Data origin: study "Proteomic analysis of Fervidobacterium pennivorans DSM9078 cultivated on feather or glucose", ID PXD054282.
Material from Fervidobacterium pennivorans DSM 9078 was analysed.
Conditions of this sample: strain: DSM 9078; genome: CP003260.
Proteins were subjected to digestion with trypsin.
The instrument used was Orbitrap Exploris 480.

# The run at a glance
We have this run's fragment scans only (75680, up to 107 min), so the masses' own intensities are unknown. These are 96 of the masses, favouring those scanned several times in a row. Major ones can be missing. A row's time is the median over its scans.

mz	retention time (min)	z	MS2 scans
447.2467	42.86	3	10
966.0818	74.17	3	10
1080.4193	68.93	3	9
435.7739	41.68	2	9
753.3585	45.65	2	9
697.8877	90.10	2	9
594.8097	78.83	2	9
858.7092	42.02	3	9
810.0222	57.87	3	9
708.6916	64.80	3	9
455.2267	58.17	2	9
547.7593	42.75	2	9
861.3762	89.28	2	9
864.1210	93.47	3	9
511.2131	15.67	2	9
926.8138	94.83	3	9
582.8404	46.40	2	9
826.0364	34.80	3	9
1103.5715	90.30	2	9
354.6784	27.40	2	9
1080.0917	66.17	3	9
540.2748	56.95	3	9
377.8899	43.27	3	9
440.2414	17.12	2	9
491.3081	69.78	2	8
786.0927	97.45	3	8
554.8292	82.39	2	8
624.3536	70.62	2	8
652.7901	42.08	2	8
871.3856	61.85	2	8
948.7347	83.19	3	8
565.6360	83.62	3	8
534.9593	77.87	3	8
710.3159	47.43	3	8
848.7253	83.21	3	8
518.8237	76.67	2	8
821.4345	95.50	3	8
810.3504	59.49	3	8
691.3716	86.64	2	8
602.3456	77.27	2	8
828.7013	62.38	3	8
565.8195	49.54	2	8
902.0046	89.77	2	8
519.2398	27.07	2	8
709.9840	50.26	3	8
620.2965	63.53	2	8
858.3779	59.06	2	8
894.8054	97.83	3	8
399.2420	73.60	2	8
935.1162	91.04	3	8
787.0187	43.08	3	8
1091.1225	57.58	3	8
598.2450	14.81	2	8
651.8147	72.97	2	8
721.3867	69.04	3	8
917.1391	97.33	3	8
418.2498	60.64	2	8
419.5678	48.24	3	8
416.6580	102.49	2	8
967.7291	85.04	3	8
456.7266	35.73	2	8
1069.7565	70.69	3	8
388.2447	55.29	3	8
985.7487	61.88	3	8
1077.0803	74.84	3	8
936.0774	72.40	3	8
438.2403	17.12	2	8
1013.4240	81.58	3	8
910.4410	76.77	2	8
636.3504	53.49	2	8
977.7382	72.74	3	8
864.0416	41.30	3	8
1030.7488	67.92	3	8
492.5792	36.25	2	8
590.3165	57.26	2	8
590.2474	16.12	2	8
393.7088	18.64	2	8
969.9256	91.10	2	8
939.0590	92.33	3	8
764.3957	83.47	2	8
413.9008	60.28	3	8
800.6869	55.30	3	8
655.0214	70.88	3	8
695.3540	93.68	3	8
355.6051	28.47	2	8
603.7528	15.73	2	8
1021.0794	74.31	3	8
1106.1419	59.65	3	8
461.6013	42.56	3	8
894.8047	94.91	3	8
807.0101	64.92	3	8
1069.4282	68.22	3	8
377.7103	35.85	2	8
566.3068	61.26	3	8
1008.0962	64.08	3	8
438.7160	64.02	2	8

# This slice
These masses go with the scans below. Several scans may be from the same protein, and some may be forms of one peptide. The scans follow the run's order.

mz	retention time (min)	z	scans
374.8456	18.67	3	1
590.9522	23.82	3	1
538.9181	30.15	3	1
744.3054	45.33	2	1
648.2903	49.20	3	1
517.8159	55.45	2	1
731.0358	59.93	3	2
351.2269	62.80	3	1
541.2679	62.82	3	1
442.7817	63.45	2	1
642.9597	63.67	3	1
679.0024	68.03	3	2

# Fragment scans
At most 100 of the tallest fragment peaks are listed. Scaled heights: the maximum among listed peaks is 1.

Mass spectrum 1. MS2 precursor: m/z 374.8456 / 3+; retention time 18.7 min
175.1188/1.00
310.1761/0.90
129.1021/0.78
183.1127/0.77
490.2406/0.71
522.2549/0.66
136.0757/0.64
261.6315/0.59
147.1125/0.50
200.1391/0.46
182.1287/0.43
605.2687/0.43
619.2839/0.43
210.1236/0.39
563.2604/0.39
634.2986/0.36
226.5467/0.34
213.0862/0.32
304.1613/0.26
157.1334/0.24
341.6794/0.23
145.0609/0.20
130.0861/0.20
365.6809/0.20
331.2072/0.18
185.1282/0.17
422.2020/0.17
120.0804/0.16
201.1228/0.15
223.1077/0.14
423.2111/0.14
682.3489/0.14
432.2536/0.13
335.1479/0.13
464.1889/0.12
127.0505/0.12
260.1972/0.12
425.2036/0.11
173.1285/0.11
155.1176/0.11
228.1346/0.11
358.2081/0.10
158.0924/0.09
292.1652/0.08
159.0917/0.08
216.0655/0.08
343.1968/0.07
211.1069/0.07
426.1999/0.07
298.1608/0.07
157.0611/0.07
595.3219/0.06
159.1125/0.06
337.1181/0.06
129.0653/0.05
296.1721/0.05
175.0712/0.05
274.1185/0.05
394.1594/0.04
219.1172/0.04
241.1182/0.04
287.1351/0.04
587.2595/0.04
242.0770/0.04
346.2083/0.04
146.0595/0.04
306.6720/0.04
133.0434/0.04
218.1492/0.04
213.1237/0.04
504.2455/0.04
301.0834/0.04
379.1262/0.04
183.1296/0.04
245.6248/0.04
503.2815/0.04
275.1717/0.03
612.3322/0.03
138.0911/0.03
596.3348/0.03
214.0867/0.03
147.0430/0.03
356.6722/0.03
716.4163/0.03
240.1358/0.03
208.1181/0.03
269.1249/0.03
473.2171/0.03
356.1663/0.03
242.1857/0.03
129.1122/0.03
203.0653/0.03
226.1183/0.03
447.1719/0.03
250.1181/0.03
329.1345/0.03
Peaks accounted for:
175.1188 → y1
304.1613 → y2
432.2536 → y3
595.3219 → y4
298.1608 → y4^2+
682.3489 → y5
341.6794 → y5^2+
423.2111 → y6^2+
158.0924 → y1-NH3
287.1351 → y2-NH3
208.1181 → y3-NH3^2+
250.1181 → a2
129.1122 → R immonium
136.0757 → Y immonium
Candidates: {"NYYSYKER": 0.99}
Protein: Galactose-1-phosphate uridylyltransferase (Ferpe_0462, H9UAQ8)

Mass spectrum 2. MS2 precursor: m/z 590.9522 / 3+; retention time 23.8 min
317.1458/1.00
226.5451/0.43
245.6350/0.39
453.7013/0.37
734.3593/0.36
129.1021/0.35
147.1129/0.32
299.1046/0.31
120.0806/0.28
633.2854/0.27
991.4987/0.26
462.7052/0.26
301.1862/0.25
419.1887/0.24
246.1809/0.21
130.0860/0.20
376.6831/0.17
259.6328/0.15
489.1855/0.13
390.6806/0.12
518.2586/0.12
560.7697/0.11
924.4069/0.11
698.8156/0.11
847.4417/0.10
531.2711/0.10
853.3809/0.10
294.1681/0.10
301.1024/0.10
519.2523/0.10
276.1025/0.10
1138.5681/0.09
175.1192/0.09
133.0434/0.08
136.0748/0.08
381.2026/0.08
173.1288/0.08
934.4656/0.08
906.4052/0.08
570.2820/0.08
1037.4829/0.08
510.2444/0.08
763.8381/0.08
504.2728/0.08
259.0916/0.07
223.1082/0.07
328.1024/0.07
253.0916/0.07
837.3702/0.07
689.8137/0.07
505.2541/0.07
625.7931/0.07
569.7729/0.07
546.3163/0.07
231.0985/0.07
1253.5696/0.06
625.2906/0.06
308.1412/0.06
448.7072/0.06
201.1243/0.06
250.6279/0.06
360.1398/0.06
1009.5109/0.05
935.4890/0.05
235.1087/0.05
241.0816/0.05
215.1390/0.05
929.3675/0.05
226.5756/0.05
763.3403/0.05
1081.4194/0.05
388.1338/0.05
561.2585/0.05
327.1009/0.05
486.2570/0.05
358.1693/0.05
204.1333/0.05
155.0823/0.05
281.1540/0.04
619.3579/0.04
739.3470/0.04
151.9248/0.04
Peaks accounted for:
147.1129 → y1
246.1809 → y2
504.2728 → y4
734.3593 → y6
847.4417 → y7
934.4656 → y8
991.4987 → y9
1138.5681 → y10
1253.5696 → y11
739.3470 → y13^2+
294.1681 → b2
381.2026 → b3
518.2586 → b4
259.6328 → b4^2+
633.2854 → b5
317.1458 → b5^2+
390.6806 → b6^2+
837.3702 → b7
419.1887 → b7^2+
924.4069 → b8
462.7052 → b8^2+
1037.4829 → b9
519.2523 → b9^2+
569.7729 → b10^2+
698.8156 → b12^2+
763.3403 → b13^2+
129.1021 → y1-H2O
130.0860 → y1-NH3
486.2570 → y4-H2O
250.6279 → b4-H2O^2+
308.1412 → b5-H2O^2+
906.4052 → b8-H2O
453.7013 → b8-H2O^2+
510.2444 → b9-H2O^2+
560.7697 → b10-H2O^2+
561.2585 → b10-NH3^2+
625.2906 → b11-H2O^2+
625.7931 → b11-NH3^2+
689.8137 → b12-H2O^2+
173.1288 → internal SI-CO
201.1243 → internal SI
215.1390 → internal IT
231.0985 → internal TE
241.0816 → internal EE-H2O
253.0916 → internal HD
259.0916 → internal EE
360.1398 → internal TEE
388.1338 → internal EEE
489.1855 → internal TEEE
120.0806 → F immonium
763.8381 → b13^2+ iso1
Candidates: {"RHSHDFGSITEEEVK": 0.99}
Protein: Galactose-1-phosphate uridylyltransferase (Ferpe_0462, H9UAQ8)

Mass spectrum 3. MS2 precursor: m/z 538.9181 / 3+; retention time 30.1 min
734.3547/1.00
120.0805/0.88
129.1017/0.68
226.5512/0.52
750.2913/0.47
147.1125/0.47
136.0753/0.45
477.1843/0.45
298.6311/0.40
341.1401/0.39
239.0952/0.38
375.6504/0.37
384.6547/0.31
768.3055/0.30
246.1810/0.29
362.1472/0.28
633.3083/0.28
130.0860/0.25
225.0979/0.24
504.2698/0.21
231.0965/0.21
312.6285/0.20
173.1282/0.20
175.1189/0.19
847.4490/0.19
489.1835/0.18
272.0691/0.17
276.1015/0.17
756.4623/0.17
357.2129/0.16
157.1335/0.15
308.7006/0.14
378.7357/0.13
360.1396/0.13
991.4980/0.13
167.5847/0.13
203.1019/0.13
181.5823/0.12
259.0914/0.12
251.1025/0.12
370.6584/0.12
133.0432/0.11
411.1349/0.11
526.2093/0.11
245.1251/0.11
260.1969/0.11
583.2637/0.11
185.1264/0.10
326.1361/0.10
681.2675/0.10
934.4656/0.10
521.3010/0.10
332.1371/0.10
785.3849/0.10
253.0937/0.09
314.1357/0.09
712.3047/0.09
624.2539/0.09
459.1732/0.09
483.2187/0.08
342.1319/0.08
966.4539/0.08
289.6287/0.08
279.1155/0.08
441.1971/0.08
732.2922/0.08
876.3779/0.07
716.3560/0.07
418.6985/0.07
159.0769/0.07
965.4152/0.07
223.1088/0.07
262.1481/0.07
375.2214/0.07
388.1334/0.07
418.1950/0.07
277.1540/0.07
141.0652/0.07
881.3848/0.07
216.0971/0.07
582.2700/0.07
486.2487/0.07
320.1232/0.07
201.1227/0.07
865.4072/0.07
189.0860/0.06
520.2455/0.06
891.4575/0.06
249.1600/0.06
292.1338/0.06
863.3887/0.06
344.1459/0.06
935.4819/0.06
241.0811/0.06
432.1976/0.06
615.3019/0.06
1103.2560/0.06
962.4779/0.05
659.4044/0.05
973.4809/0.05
Against scan 2, this peptide measures about 156.10 Da lighter. Recurring here: scan 2's y1, y2, y4, y6, y7, y8 and y9. Shifted by that mass, divided by the ion's charge: that scan's b3 to 225.0979 (b2 here), b4^2+ to 181.5823 (b3^2+ here), b5 to 477.1843 (b4 here), b5^2+ to 239.0952 (b4^2+ here), b6^2+ to 312.6285 (b5^2+ here).
Peaks accounted for:
147.1125 → y1
246.1810 → y2
375.2214 → y3
504.2698 → y4
633.3083 → y5
734.3547 → y6
847.4490 → y7
934.4656 → y8
991.4980 → y9
225.0979 → b2
181.5823 → b3^2+
477.1843 → b4
239.0952 → b4^2+
624.2539 → b5
312.6285 → b5^2+
681.2675 → b6
341.1401 → b6^2+
768.3055 → b7
384.6547 → b7^2+
881.3848 → b8
441.1971 → b8^2+
129.1017 → y1-H2O
130.0860 → y1-NH3
357.2129 → y3-H2O
486.2487 → y4-H2O
615.3019 → y5-H2O
973.4809 → y9-H2O
344.1459 → b3-H2O
459.1732 → b4-H2O
332.1371 → b6-H2O^2+
750.2913 → b7-H2O
375.6504 → b7-H2O^2+
863.3887 → b8-H2O
432.1976 → b8-H2O^2+
173.1282 → internal SI-CO
201.1227 → internal SI
203.1019 → internal TE-CO
231.0965 → internal TE
241.0811 → internal EE-H2O
253.0937 → internal HD
259.0914 → internal EE
320.1232 → internal DFG
342.1319 → internal TEE-H2O
360.1396 → internal TEE
388.1334 → internal EEE
489.1835 → internal TEEE
120.0805 → F immonium
Candidates: {"HSHDFGSITEEEVK": 0.99}
Protein: Galactose-1-phosphate uridylyltransferase (Ferpe_0462, H9UAQ8)

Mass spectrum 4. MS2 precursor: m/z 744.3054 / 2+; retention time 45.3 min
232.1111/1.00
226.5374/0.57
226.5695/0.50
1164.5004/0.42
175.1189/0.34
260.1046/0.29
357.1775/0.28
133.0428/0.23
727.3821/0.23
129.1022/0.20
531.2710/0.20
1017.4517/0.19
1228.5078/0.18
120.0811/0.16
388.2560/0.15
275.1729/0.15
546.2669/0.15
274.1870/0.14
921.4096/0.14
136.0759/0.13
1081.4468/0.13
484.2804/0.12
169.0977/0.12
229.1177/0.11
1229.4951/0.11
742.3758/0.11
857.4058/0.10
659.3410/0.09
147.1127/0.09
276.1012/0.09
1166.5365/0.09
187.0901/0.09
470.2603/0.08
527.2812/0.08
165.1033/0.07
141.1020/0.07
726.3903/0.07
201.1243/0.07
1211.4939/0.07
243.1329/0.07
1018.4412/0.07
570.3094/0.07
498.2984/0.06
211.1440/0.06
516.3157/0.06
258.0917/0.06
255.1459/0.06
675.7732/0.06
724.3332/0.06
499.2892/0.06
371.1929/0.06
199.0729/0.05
Peaks accounted for:
175.1189 → y1
546.2669 → y4
659.3410 → y5
921.4096 → y7
1081.4468 → y8
1228.5078 → y9
260.1046 → b2
857.4058 → y7-CH4SO
1211.4939 → y9-NH3
133.0428 → a1
232.1111 → a2
120.0811 → F immonium
Candidates: {"C[Carbamidomethyl]VFC[Carbamidomethyl]DM[Oxidation]INQER": 0.99}
Protein: Galactose-1-phosphate uridylyltransferase (Ferpe_0462, H9UAQ8)

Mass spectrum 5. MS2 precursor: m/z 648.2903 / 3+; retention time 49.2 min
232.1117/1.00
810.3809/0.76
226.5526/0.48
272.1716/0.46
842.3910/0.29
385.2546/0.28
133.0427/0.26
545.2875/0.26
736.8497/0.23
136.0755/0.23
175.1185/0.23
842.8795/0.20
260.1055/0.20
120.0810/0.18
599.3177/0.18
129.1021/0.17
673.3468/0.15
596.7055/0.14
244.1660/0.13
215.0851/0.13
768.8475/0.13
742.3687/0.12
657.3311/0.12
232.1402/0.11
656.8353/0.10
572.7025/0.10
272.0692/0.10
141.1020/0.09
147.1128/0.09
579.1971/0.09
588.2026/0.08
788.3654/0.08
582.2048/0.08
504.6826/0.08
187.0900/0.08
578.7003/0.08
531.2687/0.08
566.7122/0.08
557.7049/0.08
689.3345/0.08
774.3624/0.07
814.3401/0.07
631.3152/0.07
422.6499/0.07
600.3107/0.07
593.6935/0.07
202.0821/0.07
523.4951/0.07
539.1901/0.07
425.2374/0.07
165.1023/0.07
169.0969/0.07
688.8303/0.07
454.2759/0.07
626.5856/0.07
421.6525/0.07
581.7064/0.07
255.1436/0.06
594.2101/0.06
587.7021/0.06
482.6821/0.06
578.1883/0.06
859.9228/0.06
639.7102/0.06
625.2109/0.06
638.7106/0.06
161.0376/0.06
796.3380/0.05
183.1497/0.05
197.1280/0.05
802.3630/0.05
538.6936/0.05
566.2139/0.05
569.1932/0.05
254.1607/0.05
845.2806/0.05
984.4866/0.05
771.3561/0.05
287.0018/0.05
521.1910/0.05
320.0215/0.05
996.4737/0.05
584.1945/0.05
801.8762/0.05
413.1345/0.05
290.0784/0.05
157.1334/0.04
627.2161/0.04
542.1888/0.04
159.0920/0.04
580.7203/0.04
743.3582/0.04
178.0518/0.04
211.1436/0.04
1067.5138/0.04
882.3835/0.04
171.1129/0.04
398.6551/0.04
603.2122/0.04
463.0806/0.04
Peaks accounted for:
175.1185 → y1
232.1402 → y2
631.3152 → y10^2+
688.8303 → y11^2+
768.8475 → y12^2+
260.1055 → b2
984.4866 → y8-NH3
599.3177 → y10-CH4SO^2+
656.8353 → y11-CH4SO^2+
736.8497 → y12-CH4SO^2+
133.0427 → a1
232.1117 → a2
120.0810 → F immonium
657.3311 → y11-CH4SO^2+ iso1
689.3345 → y11^2+ iso1
Candidates: {"C[Carbamidomethyl]VFC[Carbamidomethyl]DM[Oxidation]INQERIEGR": 0.90}
Protein: Galactose-1-phosphate uridylyltransferase (Ferpe_0462, H9UAQ8)

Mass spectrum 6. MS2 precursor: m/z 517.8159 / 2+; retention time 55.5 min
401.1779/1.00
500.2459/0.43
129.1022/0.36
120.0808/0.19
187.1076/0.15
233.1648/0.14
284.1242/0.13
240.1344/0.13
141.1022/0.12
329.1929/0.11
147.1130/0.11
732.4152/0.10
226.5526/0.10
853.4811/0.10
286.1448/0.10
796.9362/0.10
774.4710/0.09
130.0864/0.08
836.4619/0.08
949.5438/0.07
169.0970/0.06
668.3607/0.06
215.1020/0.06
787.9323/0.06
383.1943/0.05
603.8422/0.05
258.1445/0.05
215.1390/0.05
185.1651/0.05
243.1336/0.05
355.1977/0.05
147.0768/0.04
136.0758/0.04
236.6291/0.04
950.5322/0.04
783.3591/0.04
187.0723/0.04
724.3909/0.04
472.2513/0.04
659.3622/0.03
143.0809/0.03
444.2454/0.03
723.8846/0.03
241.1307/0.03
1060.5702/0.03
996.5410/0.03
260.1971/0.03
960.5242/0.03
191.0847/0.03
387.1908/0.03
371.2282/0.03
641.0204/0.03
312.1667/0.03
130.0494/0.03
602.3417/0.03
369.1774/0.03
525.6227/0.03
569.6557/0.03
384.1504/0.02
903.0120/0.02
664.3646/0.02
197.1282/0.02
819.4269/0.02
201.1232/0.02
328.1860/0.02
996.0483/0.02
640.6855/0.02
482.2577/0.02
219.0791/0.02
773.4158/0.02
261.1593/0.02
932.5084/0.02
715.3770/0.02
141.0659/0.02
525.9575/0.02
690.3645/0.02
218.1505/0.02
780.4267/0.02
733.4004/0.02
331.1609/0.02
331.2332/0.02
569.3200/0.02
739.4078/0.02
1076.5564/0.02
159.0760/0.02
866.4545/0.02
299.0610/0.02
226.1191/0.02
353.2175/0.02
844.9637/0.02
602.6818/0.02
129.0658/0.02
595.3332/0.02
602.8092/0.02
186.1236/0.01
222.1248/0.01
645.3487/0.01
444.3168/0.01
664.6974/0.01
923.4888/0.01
Peaks accounted for:
147.1130 → y1
218.1505 → y2
331.2332 → y3
444.3168 → y4
774.4710 → y8
261.1593 → b2
129.1022 → y1-H2O
130.0864 → y1-NH3
201.1232 → y2-NH3
233.1648 → a2
120.0808 → F immonium
Candidates: {"FISGSVIIAK": 0.65, "something else": 0.35}
Protein: Phosphate uptake regulator (Ferpe_0397, H9UAJ4), if the peptide is right

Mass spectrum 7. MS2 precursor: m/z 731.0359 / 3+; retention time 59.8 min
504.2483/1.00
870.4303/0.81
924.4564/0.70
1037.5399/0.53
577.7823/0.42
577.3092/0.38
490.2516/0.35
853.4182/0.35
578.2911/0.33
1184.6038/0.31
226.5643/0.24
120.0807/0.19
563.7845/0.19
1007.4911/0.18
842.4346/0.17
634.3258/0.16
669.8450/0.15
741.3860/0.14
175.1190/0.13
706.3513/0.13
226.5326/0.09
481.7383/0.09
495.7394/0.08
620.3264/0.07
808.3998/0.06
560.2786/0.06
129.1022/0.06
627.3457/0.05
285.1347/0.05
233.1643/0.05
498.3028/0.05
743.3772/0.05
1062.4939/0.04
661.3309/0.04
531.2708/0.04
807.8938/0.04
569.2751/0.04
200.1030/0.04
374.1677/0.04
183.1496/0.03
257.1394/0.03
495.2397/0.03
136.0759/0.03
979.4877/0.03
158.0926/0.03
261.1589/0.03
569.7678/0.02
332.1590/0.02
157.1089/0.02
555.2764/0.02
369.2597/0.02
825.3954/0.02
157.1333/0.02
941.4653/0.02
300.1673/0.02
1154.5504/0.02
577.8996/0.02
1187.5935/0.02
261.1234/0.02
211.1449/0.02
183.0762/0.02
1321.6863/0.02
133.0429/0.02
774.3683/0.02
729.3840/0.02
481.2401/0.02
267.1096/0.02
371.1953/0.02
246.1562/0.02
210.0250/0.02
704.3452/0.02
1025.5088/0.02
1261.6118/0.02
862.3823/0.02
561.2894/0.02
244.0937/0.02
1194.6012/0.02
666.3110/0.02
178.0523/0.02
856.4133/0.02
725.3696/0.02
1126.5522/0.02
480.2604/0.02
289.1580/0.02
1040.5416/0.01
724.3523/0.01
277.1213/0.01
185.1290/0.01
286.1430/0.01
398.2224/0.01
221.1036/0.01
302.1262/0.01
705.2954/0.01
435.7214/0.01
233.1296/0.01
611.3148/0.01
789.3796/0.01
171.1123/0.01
Peaks accounted for:
175.1190 → y1
246.1562 → y2
480.2604 → y4
577.3092 → y5
289.1580 → y5^2+
706.3513 → y6
853.4182 → y7
924.4564 → y8
1037.5399 → y9
1184.6038 → y10
661.3309 → y11^2+
369.2597 → b3
498.3028 → b4
627.3457 → b5
741.3860 → b6
371.1953 → b6^2+
870.4303 → b7
435.7214 → b7^2+
1007.4911 → b8
504.2483 → b8^2+
1154.5504 → b9
577.7823 → b9^2+
634.3258 → b10^2+
669.8450 → b11^2+
743.3772 → b12^2+
807.8938 → b13^2+
157.1089 → y1-H2O
158.0926 → y1-NH3
300.1673 → y3-NH3
560.2786 → y5-NH3
774.3683 → y13-NH3^2+
495.2397 → b8-H2O^2+
495.7394 → b8-NH3^2+
569.2751 → b9-NH3^2+
842.4346 → a7
979.4877 → a8
157.1333 → internal IA-CO
185.1290 → internal IA
233.1296 → internal PY-CO
233.1643 → internal FI-CO
244.0937 → internal EN
257.1394 → internal HF-CO
261.1234 → internal PY
261.1589 → internal FI
267.1096 → internal EH
285.1347 → internal HF
332.1590 → internal PYA
374.1677 → internal FEP
120.0807 → F immonium
136.0759 → Y immonium
808.3998 → b13^2+ iso1
Candidates: {"RIVEENEHFIAFEPYAAR": 0.99}
Protein: Galactose-1-phosphate uridylyltransferase (Ferpe_0462, H9UAQ8)

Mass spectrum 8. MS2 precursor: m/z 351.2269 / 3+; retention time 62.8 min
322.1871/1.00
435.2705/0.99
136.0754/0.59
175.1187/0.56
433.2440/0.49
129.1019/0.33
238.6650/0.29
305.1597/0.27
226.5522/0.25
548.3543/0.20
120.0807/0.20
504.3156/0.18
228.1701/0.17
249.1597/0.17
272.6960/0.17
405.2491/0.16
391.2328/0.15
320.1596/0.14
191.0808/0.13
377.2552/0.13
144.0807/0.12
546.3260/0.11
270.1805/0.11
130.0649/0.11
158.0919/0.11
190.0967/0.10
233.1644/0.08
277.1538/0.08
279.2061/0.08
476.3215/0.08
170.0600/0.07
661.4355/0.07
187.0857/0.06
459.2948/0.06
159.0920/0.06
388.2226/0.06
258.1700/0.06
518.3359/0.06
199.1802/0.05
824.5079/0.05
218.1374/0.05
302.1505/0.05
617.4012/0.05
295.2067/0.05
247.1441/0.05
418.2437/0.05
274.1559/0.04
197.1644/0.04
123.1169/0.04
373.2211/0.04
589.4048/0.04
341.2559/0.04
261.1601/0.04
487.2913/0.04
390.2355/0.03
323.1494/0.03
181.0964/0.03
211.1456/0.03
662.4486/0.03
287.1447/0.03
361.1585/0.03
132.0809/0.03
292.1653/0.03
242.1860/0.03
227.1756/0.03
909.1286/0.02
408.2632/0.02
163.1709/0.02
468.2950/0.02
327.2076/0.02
Peaks accounted for:
175.1187 → y1
322.1871 → y2
435.2705 → y3
218.1374 → y3^2+
548.3543 → y4
661.4355 → y5
824.5079 → y6
228.1701 → b2
391.2328 → b3
504.3156 → b4
617.4012 → b5
158.0919 → y1-NH3
305.1597 → y2-NH3
418.2437 → y3-NH3
211.1456 → b2-NH3
373.2211 → b3-H2O
487.2913 → b4-NH3
476.3215 → a4
589.4048 → a5
199.1802 → internal IL-CO
227.1756 → internal IL
233.1644 → internal IF-CO
249.1597 → internal YI-CO
261.1601 → internal IF
277.1538 → internal YI
292.1653 → internal KY
390.2355 → internal YIL
405.2491 → internal KYI
518.3359 → internal KYIL
120.0807 → F immonium
136.0754 → Y immonium
Candidates: {"VKYILIFR": 0.99}
Protein: Galactose-1-phosphate uridylyltransferase (Ferpe_0462, H9UAQ8)

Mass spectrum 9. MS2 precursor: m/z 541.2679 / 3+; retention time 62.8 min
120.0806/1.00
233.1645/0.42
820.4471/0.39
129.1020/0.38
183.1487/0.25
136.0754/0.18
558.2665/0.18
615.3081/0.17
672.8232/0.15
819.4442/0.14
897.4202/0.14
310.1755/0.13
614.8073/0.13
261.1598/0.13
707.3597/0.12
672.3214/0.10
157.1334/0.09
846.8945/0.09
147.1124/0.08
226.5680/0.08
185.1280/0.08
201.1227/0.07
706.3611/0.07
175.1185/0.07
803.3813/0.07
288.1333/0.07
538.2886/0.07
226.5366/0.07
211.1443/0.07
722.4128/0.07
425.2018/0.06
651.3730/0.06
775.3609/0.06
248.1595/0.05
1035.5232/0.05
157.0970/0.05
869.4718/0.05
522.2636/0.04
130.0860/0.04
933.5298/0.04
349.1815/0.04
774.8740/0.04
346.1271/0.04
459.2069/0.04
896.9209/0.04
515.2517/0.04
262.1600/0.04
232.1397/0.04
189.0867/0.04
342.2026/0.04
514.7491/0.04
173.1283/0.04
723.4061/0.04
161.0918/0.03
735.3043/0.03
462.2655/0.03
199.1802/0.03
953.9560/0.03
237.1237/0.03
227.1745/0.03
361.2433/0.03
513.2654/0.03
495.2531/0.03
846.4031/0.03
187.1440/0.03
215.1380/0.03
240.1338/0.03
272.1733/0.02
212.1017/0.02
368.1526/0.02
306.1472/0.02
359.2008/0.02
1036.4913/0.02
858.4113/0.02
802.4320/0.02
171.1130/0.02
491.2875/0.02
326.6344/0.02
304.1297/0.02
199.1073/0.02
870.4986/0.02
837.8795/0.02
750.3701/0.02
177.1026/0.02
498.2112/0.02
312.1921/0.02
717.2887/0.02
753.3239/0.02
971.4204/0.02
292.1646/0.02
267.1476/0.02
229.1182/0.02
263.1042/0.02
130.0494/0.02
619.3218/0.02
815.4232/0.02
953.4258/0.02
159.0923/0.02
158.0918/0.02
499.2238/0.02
Peaks accounted for:
147.1124 → y1
310.1755 → y2
425.2018 → y3
538.2886 → y4
651.3730 → y5
722.4128 → y6
869.4718 → y7
199.1073 → b2
326.6344 → b6^2+
753.3239 → b7
971.4204 → b9
129.1020 → y1-H2O
130.0860 → y1-NH3
292.1646 → y2-H2O
735.3043 → b7-H2O
368.1526 → b7-H2O^2+
953.4258 → b9-H2O
171.1130 → a2
342.2026 → internal LLD
120.0806 → F immonium
136.0754 → Y immonium
Candidates: {"TPDHNSTFALLDYK": 0.98}
Protein: Galactose-1-phosphate uridylyltransferase (Ferpe_0462, H9UAQ8)

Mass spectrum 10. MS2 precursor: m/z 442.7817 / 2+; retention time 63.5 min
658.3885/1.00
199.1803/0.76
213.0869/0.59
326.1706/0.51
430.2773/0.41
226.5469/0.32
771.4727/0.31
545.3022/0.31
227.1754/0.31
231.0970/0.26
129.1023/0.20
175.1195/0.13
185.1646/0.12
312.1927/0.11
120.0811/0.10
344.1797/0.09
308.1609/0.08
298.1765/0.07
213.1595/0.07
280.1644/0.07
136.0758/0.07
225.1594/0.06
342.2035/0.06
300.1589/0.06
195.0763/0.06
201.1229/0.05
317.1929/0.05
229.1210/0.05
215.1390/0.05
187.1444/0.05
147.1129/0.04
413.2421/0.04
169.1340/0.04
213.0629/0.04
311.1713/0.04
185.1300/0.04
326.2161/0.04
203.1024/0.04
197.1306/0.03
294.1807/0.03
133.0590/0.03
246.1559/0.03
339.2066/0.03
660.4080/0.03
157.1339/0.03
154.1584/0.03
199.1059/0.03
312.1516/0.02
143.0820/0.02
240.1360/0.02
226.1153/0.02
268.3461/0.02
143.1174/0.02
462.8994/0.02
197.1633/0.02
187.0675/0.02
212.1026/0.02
Peaks accounted for:
175.1195 → y1
246.1559 → y2
317.1929 → y3
430.2773 → y4
545.3022 → y5
658.3885 → y6
771.4727 → y7
227.1754 → b2
199.1803 → a2
143.0820 → internal AA
157.1339 → internal IA-CO
185.1300 → internal IA
342.2035 → internal LLD
413.2421 → internal LDIA
Candidates: {"ILLDIAAR": 0.99}
Protein: Phosphate uptake regulator (Ferpe_0397, H9UAJ4)

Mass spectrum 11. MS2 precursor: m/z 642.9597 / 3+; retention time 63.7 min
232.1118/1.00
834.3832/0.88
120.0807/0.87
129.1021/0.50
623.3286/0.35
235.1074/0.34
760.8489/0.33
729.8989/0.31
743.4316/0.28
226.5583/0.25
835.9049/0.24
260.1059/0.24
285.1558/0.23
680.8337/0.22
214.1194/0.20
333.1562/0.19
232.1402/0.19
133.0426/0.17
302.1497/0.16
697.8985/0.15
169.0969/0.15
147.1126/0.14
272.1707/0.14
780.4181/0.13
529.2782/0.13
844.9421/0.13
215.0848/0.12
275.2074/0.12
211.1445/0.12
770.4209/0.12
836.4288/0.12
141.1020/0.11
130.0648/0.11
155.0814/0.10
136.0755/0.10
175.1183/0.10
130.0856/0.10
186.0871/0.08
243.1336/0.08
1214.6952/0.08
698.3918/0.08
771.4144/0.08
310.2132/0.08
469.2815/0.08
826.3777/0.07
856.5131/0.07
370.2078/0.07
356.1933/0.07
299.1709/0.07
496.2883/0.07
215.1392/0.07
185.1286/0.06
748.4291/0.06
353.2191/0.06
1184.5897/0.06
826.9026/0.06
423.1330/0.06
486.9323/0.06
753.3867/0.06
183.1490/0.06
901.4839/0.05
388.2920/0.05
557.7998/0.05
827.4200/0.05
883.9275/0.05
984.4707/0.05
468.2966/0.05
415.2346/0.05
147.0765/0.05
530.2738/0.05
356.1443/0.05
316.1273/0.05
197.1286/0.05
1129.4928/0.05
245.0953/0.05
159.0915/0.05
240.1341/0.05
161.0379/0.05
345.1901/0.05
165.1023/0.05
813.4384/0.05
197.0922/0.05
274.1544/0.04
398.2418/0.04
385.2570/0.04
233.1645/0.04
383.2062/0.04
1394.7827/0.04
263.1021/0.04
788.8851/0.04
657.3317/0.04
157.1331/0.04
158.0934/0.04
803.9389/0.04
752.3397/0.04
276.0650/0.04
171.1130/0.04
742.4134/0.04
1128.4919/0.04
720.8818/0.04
Compared with scan 5, this peptide measures about 15.99 Da lighter. Shared peaks include scan 5's b2, y1 and y2. Shifted by that mass, divided by the ion's charge: that scan's y11^2+ to 680.8337, y12^2+ to 760.8489.
Peaks accounted for:
175.1183 → y1
232.1402 → y2
557.7998 → y9^2+
680.8337 → y11^2+
760.8489 → y12^2+
834.3832 → y13^2+
260.1059 → b2
158.0934 → y1-NH3
752.3397 → y12-NH3^2+
133.0426 → a1
232.1118 → a2
356.1933 → internal INQ
423.1330 → internal FC[Carbamidomethyl]D
120.0807 → F immonium
Candidates: {"C[Carbamidomethyl]VFC[Carbamidomethyl]DMINQERIEGR": 0.99}
Protein: Galactose-1-phosphate uridylyltransferase (Ferpe_0462, H9UAQ8)

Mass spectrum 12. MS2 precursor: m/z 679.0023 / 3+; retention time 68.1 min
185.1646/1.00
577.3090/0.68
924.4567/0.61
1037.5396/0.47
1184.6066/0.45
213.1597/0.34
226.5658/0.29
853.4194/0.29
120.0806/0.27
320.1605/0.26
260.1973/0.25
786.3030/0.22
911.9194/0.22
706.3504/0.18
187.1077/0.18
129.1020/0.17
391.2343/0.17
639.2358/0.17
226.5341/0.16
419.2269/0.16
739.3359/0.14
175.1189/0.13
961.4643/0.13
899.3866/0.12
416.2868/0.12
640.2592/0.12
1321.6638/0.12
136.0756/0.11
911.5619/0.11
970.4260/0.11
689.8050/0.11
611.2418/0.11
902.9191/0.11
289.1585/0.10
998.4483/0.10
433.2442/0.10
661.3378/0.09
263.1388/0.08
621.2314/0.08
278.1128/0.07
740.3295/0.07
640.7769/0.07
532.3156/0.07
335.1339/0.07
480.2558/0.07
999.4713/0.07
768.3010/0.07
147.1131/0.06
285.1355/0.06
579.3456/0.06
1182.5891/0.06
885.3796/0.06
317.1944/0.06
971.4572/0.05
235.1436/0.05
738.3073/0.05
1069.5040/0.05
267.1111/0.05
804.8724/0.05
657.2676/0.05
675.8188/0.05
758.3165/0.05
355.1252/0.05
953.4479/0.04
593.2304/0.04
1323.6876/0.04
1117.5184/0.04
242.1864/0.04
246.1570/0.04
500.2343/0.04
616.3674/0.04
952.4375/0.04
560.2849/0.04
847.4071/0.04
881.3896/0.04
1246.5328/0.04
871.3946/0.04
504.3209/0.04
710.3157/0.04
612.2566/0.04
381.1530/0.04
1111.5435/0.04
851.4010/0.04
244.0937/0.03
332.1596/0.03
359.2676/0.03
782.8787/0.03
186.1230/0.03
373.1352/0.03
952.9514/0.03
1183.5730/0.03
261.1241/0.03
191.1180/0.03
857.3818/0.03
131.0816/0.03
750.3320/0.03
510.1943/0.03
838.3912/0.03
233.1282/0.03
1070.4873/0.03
Compared with scan 7, the neutral mass is about 156.10 Da lighter. Recurring here: scan 7's y5, y5^2+, y6, y7, y8, y9, y10 and y11^2+. Moved by the same mass: that scan's b3 to 213.1597 (b2 here), b9 to 998.4483 (b8 here).
Peaks accounted for:
175.1189 → y1
246.1570 → y2
317.1944 → y3
480.2558 → y4
577.3090 → y5
289.1585 → y5^2+
706.3504 → y6
853.4194 → y7
924.4567 → y8
1037.5396 → y9
1184.6066 → y10
1321.6638 → y11
661.3378 → y11^2+
782.8787 → y13^2+
847.4071 → y14^2+
911.9194 → y15^2+
961.4643 → y16^2+
213.1597 → b2
998.4483 → b8
1111.5435 → b9
1182.5891 → b10
560.2849 → y5-NH3
838.3912 → y14-H2O^2+
902.9191 → y15-H2O^2+
952.9514 → y16-NH3^2+
185.1646 → a2
233.1282 → internal PY-CO
244.0937 → internal EN
261.1241 → internal PY
267.1111 → internal EH
285.1355 → internal HF
332.1596 → internal PYA
355.1252 → internal EEN-H2O
373.1352 → internal EEN
381.1530 → internal NEH
510.1943 → internal ENEH
120.0806 → F immonium
136.0756 → Y immonium
953.4479 → y16-NH3^2+ iso1
Candidates: {"IVEENEHFIAFEPYAAR": 0.99}
Protein: Galactose-1-phosphate uridylyltransferase (Ferpe_0462, H9UAQ8)

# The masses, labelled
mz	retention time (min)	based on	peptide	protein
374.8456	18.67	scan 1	NYYSYKER	Galactose-1-phosphate uridylyltransferase (H9UAQ8)
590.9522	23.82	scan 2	RHSHDFGSITEEEVK	Galactose-1-phosphate uridylyltransferase (H9UAQ8)
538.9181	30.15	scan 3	HSHDFGSITEEEVK	Galactose-1-phosphate uridylyltransferase (H9UAQ8)
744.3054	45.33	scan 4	C[Carbamidomethyl]VFC[Carbamidomethyl]DM[Oxidation]INQER	Galactose-1-phosphate uridylyltransferase (H9UAQ8)
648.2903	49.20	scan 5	C[Carbamidomethyl]VFC[Carbamidomethyl]DM[Oxidation]INQERIEGR	Galactose-1-phosphate uridylyltransferase (H9UAQ8)
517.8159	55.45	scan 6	FISGSVIIAK (uncertain)	Phosphate uptake regulator (H9UAJ4), if the peptide is right
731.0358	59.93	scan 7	RIVEENEHFIAFEPYAAR	Galactose-1-phosphate uridylyltransferase (H9UAQ8)
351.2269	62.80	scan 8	VKYILIFR	Galactose-1-phosphate uridylyltransferase (H9UAQ8)
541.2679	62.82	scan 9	TPDHNSTFALLDYK	Galactose-1-phosphate uridylyltransferase (H9UAQ8)
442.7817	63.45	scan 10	ILLDIAAR	Phosphate uptake regulator (H9UAJ4)
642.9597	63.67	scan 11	C[Carbamidomethyl]VFC[Carbamidomethyl]DMINQERIEGR	Galactose-1-phosphate uridylyltransferase (H9UAQ8)
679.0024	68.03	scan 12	IVEENEHFIAFEPYAAR	Galactose-1-phosphate uridylyltransferase (H9UAQ8)

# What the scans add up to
- Scans 1, 2, 3, 4, 5, 7, 8, 9, 11 and 12: 9 peptides of Galactose-1-phosphate uridylyltransferase (Ferpe_0462, H9UAQ8). These scans cover residues 109-122, 144-151, 187-227 and 238-252 of its 341 residues.